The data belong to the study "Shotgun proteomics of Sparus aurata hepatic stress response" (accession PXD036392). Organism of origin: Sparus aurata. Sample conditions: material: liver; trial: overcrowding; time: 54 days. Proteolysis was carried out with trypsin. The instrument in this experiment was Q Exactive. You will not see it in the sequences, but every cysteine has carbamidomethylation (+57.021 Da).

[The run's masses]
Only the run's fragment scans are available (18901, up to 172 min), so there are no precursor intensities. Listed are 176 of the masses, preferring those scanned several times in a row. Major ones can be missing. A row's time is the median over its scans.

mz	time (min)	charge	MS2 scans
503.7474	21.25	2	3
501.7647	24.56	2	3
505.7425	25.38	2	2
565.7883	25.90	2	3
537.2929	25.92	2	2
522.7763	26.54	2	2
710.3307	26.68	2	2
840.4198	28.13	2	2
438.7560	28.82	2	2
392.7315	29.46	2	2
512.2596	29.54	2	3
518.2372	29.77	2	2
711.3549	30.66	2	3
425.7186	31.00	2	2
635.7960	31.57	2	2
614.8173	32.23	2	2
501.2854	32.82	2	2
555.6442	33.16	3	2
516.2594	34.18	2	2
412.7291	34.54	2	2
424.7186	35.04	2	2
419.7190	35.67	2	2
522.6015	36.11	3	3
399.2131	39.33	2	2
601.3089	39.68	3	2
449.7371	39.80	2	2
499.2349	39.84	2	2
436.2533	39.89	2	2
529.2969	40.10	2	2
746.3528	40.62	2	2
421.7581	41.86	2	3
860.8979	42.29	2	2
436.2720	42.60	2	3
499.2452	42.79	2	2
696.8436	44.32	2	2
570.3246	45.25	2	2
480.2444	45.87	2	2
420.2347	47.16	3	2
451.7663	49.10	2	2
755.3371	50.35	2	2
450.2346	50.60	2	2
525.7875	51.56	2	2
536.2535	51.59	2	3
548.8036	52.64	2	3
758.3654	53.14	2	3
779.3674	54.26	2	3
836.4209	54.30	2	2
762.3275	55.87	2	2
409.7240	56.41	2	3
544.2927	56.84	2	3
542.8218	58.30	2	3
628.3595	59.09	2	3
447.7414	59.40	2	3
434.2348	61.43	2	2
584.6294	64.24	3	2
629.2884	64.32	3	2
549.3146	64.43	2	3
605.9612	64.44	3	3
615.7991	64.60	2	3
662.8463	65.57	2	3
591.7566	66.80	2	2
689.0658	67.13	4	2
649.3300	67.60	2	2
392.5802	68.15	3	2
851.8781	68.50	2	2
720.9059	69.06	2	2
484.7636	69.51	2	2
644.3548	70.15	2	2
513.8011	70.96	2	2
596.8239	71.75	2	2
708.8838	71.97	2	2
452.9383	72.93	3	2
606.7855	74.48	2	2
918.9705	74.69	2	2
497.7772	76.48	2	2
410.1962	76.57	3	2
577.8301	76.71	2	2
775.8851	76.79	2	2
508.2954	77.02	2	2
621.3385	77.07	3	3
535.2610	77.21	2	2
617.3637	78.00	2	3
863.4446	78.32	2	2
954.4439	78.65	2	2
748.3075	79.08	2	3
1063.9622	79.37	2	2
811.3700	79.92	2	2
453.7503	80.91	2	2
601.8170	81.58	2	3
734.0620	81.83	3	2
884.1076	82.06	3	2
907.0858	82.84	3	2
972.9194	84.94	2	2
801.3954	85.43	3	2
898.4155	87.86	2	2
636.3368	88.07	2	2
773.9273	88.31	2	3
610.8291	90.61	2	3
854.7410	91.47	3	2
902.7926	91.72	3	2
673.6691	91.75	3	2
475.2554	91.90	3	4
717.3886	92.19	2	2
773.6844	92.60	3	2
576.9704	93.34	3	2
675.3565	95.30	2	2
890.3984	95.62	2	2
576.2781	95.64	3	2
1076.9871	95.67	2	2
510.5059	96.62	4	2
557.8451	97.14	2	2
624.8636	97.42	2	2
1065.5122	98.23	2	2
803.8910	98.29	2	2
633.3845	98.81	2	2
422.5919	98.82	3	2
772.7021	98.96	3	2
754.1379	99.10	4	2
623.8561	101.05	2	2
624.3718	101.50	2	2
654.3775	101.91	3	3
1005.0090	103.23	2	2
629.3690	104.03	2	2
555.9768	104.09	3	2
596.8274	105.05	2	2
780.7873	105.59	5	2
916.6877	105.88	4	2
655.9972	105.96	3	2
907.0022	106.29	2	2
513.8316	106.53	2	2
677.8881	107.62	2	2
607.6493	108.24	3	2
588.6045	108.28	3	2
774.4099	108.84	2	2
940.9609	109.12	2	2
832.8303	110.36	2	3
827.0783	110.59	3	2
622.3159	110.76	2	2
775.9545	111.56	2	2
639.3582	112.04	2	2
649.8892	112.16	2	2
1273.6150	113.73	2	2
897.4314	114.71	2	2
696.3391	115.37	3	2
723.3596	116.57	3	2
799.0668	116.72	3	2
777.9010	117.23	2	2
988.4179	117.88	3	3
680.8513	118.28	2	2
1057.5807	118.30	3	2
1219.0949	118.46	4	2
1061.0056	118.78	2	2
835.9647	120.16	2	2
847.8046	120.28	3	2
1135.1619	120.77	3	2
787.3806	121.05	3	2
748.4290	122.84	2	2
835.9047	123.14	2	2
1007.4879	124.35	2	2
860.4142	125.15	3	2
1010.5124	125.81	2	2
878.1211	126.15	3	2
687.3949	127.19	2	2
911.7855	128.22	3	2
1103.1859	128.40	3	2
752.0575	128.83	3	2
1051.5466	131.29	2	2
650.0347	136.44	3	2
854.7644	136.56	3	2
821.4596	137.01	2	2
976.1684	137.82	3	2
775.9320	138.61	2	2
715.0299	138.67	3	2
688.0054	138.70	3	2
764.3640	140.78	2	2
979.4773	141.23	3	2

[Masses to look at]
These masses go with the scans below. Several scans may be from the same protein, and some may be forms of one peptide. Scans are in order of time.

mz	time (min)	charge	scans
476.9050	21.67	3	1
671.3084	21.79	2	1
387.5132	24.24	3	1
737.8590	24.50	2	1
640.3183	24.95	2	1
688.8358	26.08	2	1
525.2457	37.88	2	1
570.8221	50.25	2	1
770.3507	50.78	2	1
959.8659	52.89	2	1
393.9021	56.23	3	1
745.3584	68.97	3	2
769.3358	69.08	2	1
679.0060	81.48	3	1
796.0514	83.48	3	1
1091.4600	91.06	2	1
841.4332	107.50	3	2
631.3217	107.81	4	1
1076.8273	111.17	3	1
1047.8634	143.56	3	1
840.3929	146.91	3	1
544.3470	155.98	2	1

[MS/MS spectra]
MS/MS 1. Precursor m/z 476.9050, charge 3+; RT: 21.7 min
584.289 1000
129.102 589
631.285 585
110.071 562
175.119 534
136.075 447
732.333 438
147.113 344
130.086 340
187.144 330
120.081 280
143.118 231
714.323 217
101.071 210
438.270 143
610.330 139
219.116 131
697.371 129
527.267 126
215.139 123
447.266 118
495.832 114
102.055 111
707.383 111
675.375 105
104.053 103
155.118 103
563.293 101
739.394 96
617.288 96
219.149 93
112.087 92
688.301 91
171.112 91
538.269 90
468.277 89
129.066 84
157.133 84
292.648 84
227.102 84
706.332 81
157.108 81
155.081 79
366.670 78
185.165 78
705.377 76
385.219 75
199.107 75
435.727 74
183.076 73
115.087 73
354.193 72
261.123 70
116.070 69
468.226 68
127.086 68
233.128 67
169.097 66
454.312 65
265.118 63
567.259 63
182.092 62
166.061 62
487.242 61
Plausible peptides:
1. IRDMDTLGSQHR - secure
Labelled peaks: 101.071 (imm. Q) | 104.053 (imm. M) | 110.071 (imm. H) | 112.087 (imm. R-17) | 127.086 (b2-17^2) | 157.108 (y1-18) | 175.119 (y1) | 292.648 (y5^2) | 366.670 (b6^2) | 385.219 (b3) | 527.267 (y4) | 567.259 (y5-17) | 584.289 (y5) | 631.285 (b5) | 697.371 (y6) | 714.323 (b6-18) | 732.333 (b6)

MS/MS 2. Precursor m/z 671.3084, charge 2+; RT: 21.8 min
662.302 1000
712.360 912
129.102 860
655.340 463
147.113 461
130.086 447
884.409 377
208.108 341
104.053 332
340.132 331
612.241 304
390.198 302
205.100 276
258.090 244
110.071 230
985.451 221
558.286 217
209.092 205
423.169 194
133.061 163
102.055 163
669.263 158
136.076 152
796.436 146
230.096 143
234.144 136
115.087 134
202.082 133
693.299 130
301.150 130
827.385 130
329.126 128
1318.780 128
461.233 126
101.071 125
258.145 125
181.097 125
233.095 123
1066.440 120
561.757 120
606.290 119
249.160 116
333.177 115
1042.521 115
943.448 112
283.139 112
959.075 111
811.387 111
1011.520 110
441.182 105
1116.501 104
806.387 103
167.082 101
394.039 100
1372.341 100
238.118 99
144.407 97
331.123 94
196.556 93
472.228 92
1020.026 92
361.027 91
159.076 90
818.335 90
Plausible peptides:
1. QPMTGDGPPAGGEK - secure
Labelled peaks: 101.071 (a1) | 102.055 (imm. E) | 104.053 (imm. M) | 129.102 (y1-18) | 130.086 (y1-17) | 147.113 (y1) | 159.076 (int. TG) | 205.100 (int. MT-28) | 208.108 (b2-18) | 209.092 (b2-17) | 233.095 (int. MT) | 258.145 (y2-18) | 283.139 (int. PAGG) | 331.123 (int. TGDG) | 333.177 (y3) | 340.132 (b3-17) | 390.198 (y4) | 441.182 (b4-17) | 461.233 (y5) | 558.286 (y6) | 612.241 (b6-18) | 655.340 (y7) | 662.302 (prec-18^2) | 669.263 (b7-18) | 712.360 (y8) | 827.385 (y9) | 884.409 (y10) | 985.451 (y11) | 1116.501 (y12)
Probably mixed in: NSVVHLDSQESK (2+), giving 202.082 (b2) | 234.144 (y2) | 301.150 (b3) | 693.299 (y6) | 806.387 (y7) | 943.448 (y8)

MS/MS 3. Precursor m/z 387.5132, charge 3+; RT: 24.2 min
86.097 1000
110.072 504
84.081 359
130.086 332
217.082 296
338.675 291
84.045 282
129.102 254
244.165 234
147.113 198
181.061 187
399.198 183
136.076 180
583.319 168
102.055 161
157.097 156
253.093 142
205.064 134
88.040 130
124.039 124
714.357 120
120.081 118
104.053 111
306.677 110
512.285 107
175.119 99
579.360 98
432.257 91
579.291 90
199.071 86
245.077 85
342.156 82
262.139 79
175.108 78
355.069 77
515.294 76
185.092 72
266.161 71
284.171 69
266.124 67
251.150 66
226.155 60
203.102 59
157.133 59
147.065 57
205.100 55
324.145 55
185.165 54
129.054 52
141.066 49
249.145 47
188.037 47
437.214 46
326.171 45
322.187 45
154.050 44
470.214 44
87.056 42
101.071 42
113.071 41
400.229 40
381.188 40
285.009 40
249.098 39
Plausible peptides:
1. DETTMALHDK - secure
Labelled peaks: 84.045 (imm. E-18) | 84.081 (imm. K-17) | 86.097 (imm. L/I) | 88.040 (a1) | 102.055 (imm. E) | 104.053 (imm. M) | 110.072 (imm. H) | 129.102 (y1-18) | 130.086 (y1-17) | 147.113 (y1) | 175.108 (int. TT-28) | 185.092 (int. TT-18) | 203.102 (int. TT) | 217.082 (a2) | 245.077 (b2) | 251.150 (int. LH) | 253.093 (int. HD) | 262.139 (y2) | 322.187 (int. ALH) | 381.188 (y3-18) | 399.198 (y3) | 437.214 (int. ALHD) | 512.285 (y4) | 583.319 (y5) | 714.357 (y6)

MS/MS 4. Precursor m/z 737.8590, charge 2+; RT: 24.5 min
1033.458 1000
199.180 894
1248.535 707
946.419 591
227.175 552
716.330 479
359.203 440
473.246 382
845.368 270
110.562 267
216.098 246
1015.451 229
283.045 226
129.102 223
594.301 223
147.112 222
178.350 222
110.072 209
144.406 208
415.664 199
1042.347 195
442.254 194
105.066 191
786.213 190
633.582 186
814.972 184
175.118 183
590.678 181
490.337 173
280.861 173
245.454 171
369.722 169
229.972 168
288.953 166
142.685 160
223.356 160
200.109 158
Plausible peptides:
1. LLSQSTEQDNPSR - secure
Labelled peaks: 175.118 (y1) | 199.180 (a2) | 216.098 (int. SQ) | 227.175 (b2) | 359.203 (y3) | 473.246 (y4) | 716.330 (y6) | 845.368 (y7) | 946.419 (y8) | 1015.451 (y9-18) | 1033.458 (y9) | 1248.535 (y11)

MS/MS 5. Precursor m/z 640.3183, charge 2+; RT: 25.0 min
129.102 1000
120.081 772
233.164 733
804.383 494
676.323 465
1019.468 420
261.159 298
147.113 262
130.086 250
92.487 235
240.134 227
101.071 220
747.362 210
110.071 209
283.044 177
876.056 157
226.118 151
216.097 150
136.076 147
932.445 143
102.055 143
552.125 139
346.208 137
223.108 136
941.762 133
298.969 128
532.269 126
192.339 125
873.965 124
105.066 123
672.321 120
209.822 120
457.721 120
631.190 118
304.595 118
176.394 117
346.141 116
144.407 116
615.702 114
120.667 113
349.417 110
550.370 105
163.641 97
Plausible peptides:
1. LFSQGAGSGEQAK - secure
Labelled peaks: 101.071 (imm. Q) | 102.055 (imm. E) | 120.081 (imm. F) | 129.102 (y1-18) | 130.086 (y1-17) | 147.113 (y1) | 216.097 (int. SQ) | 233.164 (a2) | 261.159 (b2) | 346.208 (y3) | 457.721 (y10-18^2) | 532.269 (y5) | 676.323 (y7) | 747.362 (y8) | 804.383 (y9) | 932.445 (y10) | 1019.468 (y11)

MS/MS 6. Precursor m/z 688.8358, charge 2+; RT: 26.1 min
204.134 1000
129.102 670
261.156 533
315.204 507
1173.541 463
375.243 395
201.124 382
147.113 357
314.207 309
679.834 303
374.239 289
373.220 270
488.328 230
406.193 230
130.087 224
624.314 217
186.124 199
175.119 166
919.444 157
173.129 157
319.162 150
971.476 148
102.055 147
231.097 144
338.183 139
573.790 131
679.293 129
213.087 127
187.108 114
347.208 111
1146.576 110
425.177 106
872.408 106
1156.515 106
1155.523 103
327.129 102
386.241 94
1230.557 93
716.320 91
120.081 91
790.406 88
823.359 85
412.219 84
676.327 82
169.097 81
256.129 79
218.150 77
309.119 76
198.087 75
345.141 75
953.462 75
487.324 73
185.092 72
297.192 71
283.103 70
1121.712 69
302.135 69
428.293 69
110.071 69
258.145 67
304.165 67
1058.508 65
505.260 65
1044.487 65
Plausible peptides:
1. ETNIEREVSDGK - secure
Labelled peaks: 102.055 (a1) | 129.102 (y1-18) | 130.087 (y1-17) | 147.113 (y1) | 186.124 (y2-18) | 187.108 (y2-17) | 204.134 (y2) | 213.087 (b2-18) | 231.097 (b2) | 302.135 (y3-17) | 319.162 (y3) | 327.129 (b3-18) | 345.141 (b3) | 406.193 (y4) | 505.260 (y5) | 573.790 (y10^2) | 624.314 (y11^2) | 679.834 (prec-18^2) | 790.406 (y7) | 872.408 (b7) | 919.444 (y8) | 953.462 (b8-18) | 971.476 (b8) | 1058.508 (b9) | 1146.576 (y10) | 1155.523 (b10-18) | 1156.515 (b10-17) | 1173.541 (b10) | 1230.557 (b11)

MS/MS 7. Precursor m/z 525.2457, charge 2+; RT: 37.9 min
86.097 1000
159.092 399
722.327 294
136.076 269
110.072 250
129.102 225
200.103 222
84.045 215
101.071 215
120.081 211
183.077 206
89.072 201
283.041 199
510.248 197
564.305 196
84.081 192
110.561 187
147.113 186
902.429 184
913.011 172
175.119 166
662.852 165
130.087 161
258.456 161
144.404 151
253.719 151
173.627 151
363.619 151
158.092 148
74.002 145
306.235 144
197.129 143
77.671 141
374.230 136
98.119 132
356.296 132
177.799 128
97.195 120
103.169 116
Plausible peptides:
1. AQQPDGMFR - secure
Labelled peaks: 84.045 (imm. Q-17) | 101.071 (imm. Q) | 120.081 (imm. F) | 158.092 (y1-17) | 175.119 (y1) | 183.077 (b2-17) | 200.103 (b2) | 510.248 (y4) | 722.327 (y6)

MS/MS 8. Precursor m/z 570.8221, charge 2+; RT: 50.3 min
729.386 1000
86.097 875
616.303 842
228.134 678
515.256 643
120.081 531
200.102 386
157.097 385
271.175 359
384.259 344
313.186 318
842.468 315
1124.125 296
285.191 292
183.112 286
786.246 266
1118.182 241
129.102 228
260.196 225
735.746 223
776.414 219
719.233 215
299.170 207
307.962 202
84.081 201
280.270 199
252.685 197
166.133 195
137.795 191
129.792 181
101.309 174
Plausible peptides:
1. VGAALLTPENR - secure
Labelled peaks: 86.097 (imm. L/I) | 129.102 (a2) | 157.097 (b2) | 200.102 (int. GAA) | 228.134 (b3) | 271.175 (a4) | 299.170 (b4) | 313.186 (int. GAAL) | 515.256 (y4) | 616.303 (y5) | 729.386 (y6) | 842.468 (y7)

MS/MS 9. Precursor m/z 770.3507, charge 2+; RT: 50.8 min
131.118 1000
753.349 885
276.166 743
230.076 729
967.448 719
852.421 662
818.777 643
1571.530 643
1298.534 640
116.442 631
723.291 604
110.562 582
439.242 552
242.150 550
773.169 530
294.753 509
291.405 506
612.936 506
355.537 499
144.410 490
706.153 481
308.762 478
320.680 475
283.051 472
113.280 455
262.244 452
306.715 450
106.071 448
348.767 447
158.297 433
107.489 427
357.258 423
Plausible peptides:
1. LQSDEDVSQFDTR - probable
Labelled peaks: 242.150 (b2) | 276.166 (y2) | 753.349 (y6) | 852.421 (y7) | 967.448 (y8) | 1298.534 (y11)

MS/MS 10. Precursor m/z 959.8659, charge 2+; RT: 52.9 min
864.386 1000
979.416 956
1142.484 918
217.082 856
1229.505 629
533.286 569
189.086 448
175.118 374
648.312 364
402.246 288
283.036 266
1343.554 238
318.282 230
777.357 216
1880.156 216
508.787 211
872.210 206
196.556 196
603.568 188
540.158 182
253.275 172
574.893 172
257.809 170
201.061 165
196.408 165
Plausible peptides:
1. SEEDDNSYDSEDMNIR - secure
Labelled peaks: 175.118 (y1) | 189.086 (a2) | 217.082 (b2) | 402.246 (y3) | 533.286 (y4) | 648.312 (y5) | 777.357 (y6) | 864.386 (y7) | 979.416 (y8) | 1142.484 (y9) | 1229.505 (y10) | 1343.554 (y11)

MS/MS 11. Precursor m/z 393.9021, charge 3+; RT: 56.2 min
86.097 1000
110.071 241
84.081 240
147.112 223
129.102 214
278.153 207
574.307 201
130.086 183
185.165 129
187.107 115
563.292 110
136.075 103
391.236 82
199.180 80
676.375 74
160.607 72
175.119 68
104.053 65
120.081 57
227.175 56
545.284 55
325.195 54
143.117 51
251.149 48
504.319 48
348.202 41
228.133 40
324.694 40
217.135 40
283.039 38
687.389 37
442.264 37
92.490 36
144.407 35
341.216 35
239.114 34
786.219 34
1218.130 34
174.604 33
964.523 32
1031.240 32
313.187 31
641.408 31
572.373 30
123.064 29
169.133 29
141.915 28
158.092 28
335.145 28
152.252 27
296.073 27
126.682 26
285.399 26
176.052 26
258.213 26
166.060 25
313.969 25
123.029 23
Plausible peptides:
1. PLHTGGIIIMK - secure
Labelled peaks: 84.081 (imm. K-17) | 86.097 (imm. L/I) | 104.053 (imm. M) | 110.071 (imm. H) | 129.102 (y1-18) | 130.086 (y1-17) | 147.112 (y1) | 174.604 (b3^2) | 199.180 (int. II-28) | 227.175 (int. II) | 228.133 (int. GGI) | 239.114 (int. HT) | 251.149 (int. LH) | 278.153 (y2) | 341.216 (int. GGII) | 348.202 (b3) | 391.236 (y3) | 504.319 (y4) | 545.284 (b6-18) | 563.292 (b6) | 676.375 (b7)

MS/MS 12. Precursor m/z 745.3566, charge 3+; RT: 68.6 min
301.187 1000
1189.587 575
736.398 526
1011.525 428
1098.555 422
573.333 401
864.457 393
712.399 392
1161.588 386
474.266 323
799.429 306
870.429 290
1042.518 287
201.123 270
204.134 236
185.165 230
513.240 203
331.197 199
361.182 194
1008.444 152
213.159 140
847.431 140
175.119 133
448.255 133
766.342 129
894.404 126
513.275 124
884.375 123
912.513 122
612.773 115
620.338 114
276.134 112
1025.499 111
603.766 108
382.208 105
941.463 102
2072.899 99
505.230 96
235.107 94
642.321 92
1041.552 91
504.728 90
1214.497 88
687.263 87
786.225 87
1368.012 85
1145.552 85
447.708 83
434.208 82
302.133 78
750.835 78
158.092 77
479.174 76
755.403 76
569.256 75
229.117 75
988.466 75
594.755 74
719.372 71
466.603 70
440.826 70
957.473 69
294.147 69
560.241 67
Plausible peptides:
1. DIHRDEQNQSFQYVLGER - secure
Labelled peaks: 158.092 (y1-17) | 175.119 (y1) | 201.123 (a2) | 229.117 (b2) | 361.182 (y3) | 447.708 (b7^2) | 474.266 (y4) | 504.728 (b8^2) | 505.230 (b8^2+i) | 560.241 (b9-17^2) | 573.333 (y5) | 719.372 (y6-17) | 736.398 (y6) | 766.342 (b6) | 847.431 (y7-17) | 864.457 (y7) | 894.404 (b7) | 1008.444 (b8) | 1011.525 (y8) | 1098.555 (y9)

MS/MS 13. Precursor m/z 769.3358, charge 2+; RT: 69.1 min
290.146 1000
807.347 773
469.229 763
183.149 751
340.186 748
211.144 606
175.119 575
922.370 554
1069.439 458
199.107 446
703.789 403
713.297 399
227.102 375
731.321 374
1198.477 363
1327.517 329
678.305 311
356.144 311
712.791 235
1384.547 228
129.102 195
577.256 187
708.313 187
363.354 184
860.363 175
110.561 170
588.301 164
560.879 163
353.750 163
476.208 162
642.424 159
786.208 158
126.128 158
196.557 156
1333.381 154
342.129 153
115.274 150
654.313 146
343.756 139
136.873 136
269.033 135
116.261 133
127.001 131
Plausible peptides:
1. LN(deam)EPFEETTADDR - secure
Labelled peaks: 175.119 (y1) | 290.146 (y2) | 342.129 (int. N(deam)EP) | 476.208 (y4) | 577.256 (y5) | 678.305 (y6) | 703.789 (y12-18^2) | 712.791 (y12^2) | 713.297 (y12^2+i) | 731.321 (b6) | 807.347 (y7) | 860.363 (b7)

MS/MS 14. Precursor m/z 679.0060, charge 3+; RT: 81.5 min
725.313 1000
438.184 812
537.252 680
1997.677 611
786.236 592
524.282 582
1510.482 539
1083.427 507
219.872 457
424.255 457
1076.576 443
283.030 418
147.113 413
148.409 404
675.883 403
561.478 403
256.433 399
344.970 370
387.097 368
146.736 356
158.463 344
Plausible peptides:
1. TKPNLVVTVDDQGMVCMK - probable
Labelled peaks: 147.113 (y1) | 424.255 (int. PNLV) | 438.184 (y3) | 537.252 (y4) | 725.313 (y6) | 1083.427 (y9)

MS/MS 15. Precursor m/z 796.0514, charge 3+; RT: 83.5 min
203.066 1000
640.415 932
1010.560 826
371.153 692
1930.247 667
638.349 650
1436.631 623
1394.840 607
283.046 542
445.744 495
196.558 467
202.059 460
Plausible peptides:
1. SDETTSTLTIYHANVDSAGIYK - uncertain
Labelled peaks: 203.066 (b2) | 638.349 (y6)

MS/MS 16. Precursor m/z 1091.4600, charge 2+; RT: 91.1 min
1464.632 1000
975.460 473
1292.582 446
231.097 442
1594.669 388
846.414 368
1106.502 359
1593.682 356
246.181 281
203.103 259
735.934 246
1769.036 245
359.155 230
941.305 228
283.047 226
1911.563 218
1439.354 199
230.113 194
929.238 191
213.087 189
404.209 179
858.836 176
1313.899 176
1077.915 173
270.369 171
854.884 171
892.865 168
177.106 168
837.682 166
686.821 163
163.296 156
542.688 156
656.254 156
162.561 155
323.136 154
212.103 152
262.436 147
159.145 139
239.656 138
Plausible peptides:
1. TEQTEEGDWMEDEEQVVK - secure
Labelled peaks: 203.103 (a2) | 212.103 (int. QT-18) | 213.087 (b2-18) | 230.113 (int. QT) | 231.097 (b2) | 246.181 (y2) | 359.155 (b3) | 846.414 (y7) | 975.460 (y8) | 1106.502 (y9) | 1292.582 (y10) | 1464.632 (y12) | 1593.682 (y13)

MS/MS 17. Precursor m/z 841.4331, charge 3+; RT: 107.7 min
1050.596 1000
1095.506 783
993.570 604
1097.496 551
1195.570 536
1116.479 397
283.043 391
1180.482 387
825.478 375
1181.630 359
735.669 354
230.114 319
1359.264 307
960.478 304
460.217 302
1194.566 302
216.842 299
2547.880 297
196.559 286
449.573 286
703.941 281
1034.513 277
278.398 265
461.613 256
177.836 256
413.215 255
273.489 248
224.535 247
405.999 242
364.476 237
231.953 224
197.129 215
Plausible peptides:
1. HNLVQTEDSAVFMGPASIIVHEK - probable
Labelled peaks: 413.215 (y3) | 460.217 (b8-18^2) | 825.478 (y7) | 993.570 (y9) | 1050.596 (y10) | 1095.506 (b10) | 1181.630 (y11) | 1194.566 (b11)

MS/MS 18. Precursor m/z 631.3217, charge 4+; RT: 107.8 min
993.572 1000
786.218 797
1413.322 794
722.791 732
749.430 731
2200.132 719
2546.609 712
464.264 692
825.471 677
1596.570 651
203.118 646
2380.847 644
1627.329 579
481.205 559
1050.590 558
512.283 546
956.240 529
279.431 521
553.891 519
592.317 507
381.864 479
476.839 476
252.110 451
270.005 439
Same neutral mass as scan 17, at another charge and at about the same time. Shared peaks include that scan's y7, y9 and y10.
Plausible peptides:
1. HNLVQTEDSAVFMGPASIIVHEK - probable
Labelled peaks: 252.110 (b2) | 464.264 (b4) | 512.283 (y4) | 592.317 (b5) | 825.471 (y7) | 993.572 (y9) | 1050.590 (y10)

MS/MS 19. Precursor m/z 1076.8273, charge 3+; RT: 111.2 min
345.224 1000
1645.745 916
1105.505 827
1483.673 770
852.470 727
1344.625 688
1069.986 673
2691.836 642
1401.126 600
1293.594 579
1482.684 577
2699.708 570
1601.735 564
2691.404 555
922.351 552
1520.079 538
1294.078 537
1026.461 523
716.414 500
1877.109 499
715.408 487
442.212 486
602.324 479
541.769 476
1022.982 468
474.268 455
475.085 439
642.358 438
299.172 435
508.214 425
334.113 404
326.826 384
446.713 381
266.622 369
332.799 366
Plausible peptides:
1. AGLGEGGTGGYVASGYSVYEEENEHLQEGLR - probable
Labelled peaks: 299.172 (b4) | 345.224 (y3) | 474.268 (y4) | 602.324 (y5) | 715.408 (y6) | 852.470 (y7) | 1026.461 (y17^2) | 1069.986 (y18^2) | 1105.505 (y19^2) | 1293.594 (y23^2) | 1401.126 (y26^2) | 1482.684 (y12) | 1645.745 (y13)

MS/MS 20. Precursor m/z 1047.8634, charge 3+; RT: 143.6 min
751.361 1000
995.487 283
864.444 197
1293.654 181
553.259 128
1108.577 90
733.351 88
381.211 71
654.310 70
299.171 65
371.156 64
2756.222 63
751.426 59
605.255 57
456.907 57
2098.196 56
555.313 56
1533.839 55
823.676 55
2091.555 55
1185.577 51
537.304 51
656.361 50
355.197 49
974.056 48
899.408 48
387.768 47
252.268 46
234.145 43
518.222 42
Plausible peptides:
1. LASTTVTLTNENSFQQLGQIMIPTGDFSK - probable
Labelled peaks: 234.145 (y2) | 299.171 (int. QLG) | 355.197 (b4-18) | 371.156 (int. PTGD) | 381.211 (y3) | 518.222 (int. PTGDF) | 553.259 (y5) | 555.313 (b6-18) | 605.255 (int. PTGDFS) | 654.310 (y6) | 656.361 (b7-18) | 733.351 (y7-18) | 751.361 (y7) | 864.444 (y8) | 995.487 (y9) | 1108.577 (y10) | 1293.654 (y12)

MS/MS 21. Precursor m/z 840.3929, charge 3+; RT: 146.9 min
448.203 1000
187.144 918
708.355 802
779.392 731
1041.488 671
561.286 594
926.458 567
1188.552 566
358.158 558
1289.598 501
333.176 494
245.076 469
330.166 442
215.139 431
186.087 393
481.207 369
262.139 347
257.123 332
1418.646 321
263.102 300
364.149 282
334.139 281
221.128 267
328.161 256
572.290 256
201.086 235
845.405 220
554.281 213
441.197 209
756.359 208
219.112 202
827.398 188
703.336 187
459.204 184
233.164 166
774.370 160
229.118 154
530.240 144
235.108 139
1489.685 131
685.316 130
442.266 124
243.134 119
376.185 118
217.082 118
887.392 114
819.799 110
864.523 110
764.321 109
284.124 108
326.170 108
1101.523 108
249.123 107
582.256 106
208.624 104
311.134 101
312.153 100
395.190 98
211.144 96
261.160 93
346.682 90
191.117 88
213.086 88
Plausible peptides:
1. TLDELMAAGQAETFDFAFIDADK - secure
Labelled peaks: 186.087 (int. GQ) | 187.144 (a2) | 191.117 (int. FA-28) | 201.086 (int. AE) | 215.139 (b2) | 217.082 (int. DE-28) | 219.112 (int. FA) | 221.128 (int. TF-28) | 229.118 (int. LD) | 233.164 (int. FI-28) | 235.108 (int. FD-28) | 243.134 (int. EL) | 245.076 (int. DE) | 249.123 (int. TF) | 257.123 (int. AGQ) | 261.160 (int. FI) | 262.139 (y2) | 263.102 (int. FD) | 312.153 (b3-18) | 328.161 (int. AAGQ) | 330.166 (b3) | 333.176 (y3) | 334.139 (int. DFA) | 358.158 (int. LDE) | 364.149 (int. TFD) | 376.185 (int. FID) | 441.197 (b4-18) | 448.203 (y4) | 459.204 (b4) | 481.207 (int. FDFA) | 554.281 (b5-18) | 561.286 (y5) | 572.290 (b5) | 685.316 (b6-18) | 703.336 (b6) | 708.355 (y6) | 756.359 (b7-18) | 774.370 (b7) | 779.392 (y7) | 827.398 (b8-18) | 845.405 (b8) | 926.458 (y8) | 1041.488 (y9) | 1101.523 (b11) | 1188.552 (y10) | 1289.598 (y11) | 1418.646 (y12) | 1489.685 (y13)

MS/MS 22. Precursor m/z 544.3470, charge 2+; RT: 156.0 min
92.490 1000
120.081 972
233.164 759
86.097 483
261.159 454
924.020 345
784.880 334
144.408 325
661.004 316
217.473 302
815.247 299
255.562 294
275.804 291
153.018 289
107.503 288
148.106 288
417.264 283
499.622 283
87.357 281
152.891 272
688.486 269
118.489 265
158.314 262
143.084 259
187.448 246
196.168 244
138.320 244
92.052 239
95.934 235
Plausible peptides: no peptide assigned

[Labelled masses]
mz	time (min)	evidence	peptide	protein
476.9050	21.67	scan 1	IRDMDTLGSQHR	Solute carrier family 3 member 2a (A0A671YZB7)
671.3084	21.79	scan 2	QPMTGDGPPAGGEK	Solute carrier family 3 member 2a (A0A671YZB7)
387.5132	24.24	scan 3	DETTMALHDK	ADK
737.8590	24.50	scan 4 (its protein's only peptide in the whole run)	LLSQSTEQDNPSR	MIB2 (rests on one peptide)
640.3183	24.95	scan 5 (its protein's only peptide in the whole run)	LFSQGAGSGEQAK	COG4 (rests on one peptide)
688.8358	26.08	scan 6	ETNIEREVSDGK	fabp4a
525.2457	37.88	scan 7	AQQPDGMFR	Complement C3-like (A0A671YQN5)
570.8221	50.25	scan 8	VGAALLTPENR	CDA
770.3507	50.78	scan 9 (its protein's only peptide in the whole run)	LQSDEDVSQFDTR	RPS6KB2 (rests on one peptide)
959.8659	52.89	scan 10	SEEDDNSYDSEDMNIR	Complement C3-like (A0A671YCL8)
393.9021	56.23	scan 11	PLHTGGIIIMK	PSMD1
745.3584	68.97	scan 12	DIHRDEQNQSFQYVLGER	Complement C3-like (A0A671YQN5)
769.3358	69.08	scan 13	LN(deam)EPFEETTADDR	fabp4a
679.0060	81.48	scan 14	TKPNLVVTVDDQGMVCMK	fabp4a
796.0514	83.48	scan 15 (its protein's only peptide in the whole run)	SDETTSTLTIYHANVDSAGIYK (uncertain)	NCAM1, if the peptide is right (rests on one peptide)
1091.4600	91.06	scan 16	TEQTEEGDWMEDEEQVVK	DPYD
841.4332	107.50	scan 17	HNLVQTEDSAVFMGPASIIVHEK	Elastase 2 like (A0A671X6W7)
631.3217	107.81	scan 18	HNLVQTEDSAVFMGPASIIVHEK	Elastase 2 like (A0A671X6W7)
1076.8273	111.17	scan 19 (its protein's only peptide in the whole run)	AGLGEGGTGGYVASGYSVYEEENEHLQEGLR	bet1 (rests on one peptide)
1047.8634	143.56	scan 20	LASTTVTLTNENSFQQLGQIMIPTGDFSK	Complement C3-like (A0A671YQN5)
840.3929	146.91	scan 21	TLDELMAAGQAETFDFAFIDADK	COMTD1
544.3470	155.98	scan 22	unknown	-

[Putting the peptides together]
- Scans 1 and 2: 2 peptides of Solute carrier family 3 member 2a (LOC115589768, A0A671YZB7). These scans cover residues 127-140 and 408-419 of its 616 residues.
- Scans 6, 13 and 14: 3 peptides of Cellular retinoic acid-binding protein 1 (fabp4a, A0A671U0W9). These scans cover residues 37-54, 68-80 and 103-114 of its 134 residues.
- Scans 7, 12 and 20: 3 peptides of Complement C3-like (LOC115582874, A0A671YQN5). These scans cover residues 71-99, 1109-1117 and 1605-1622 of its 1660 residues.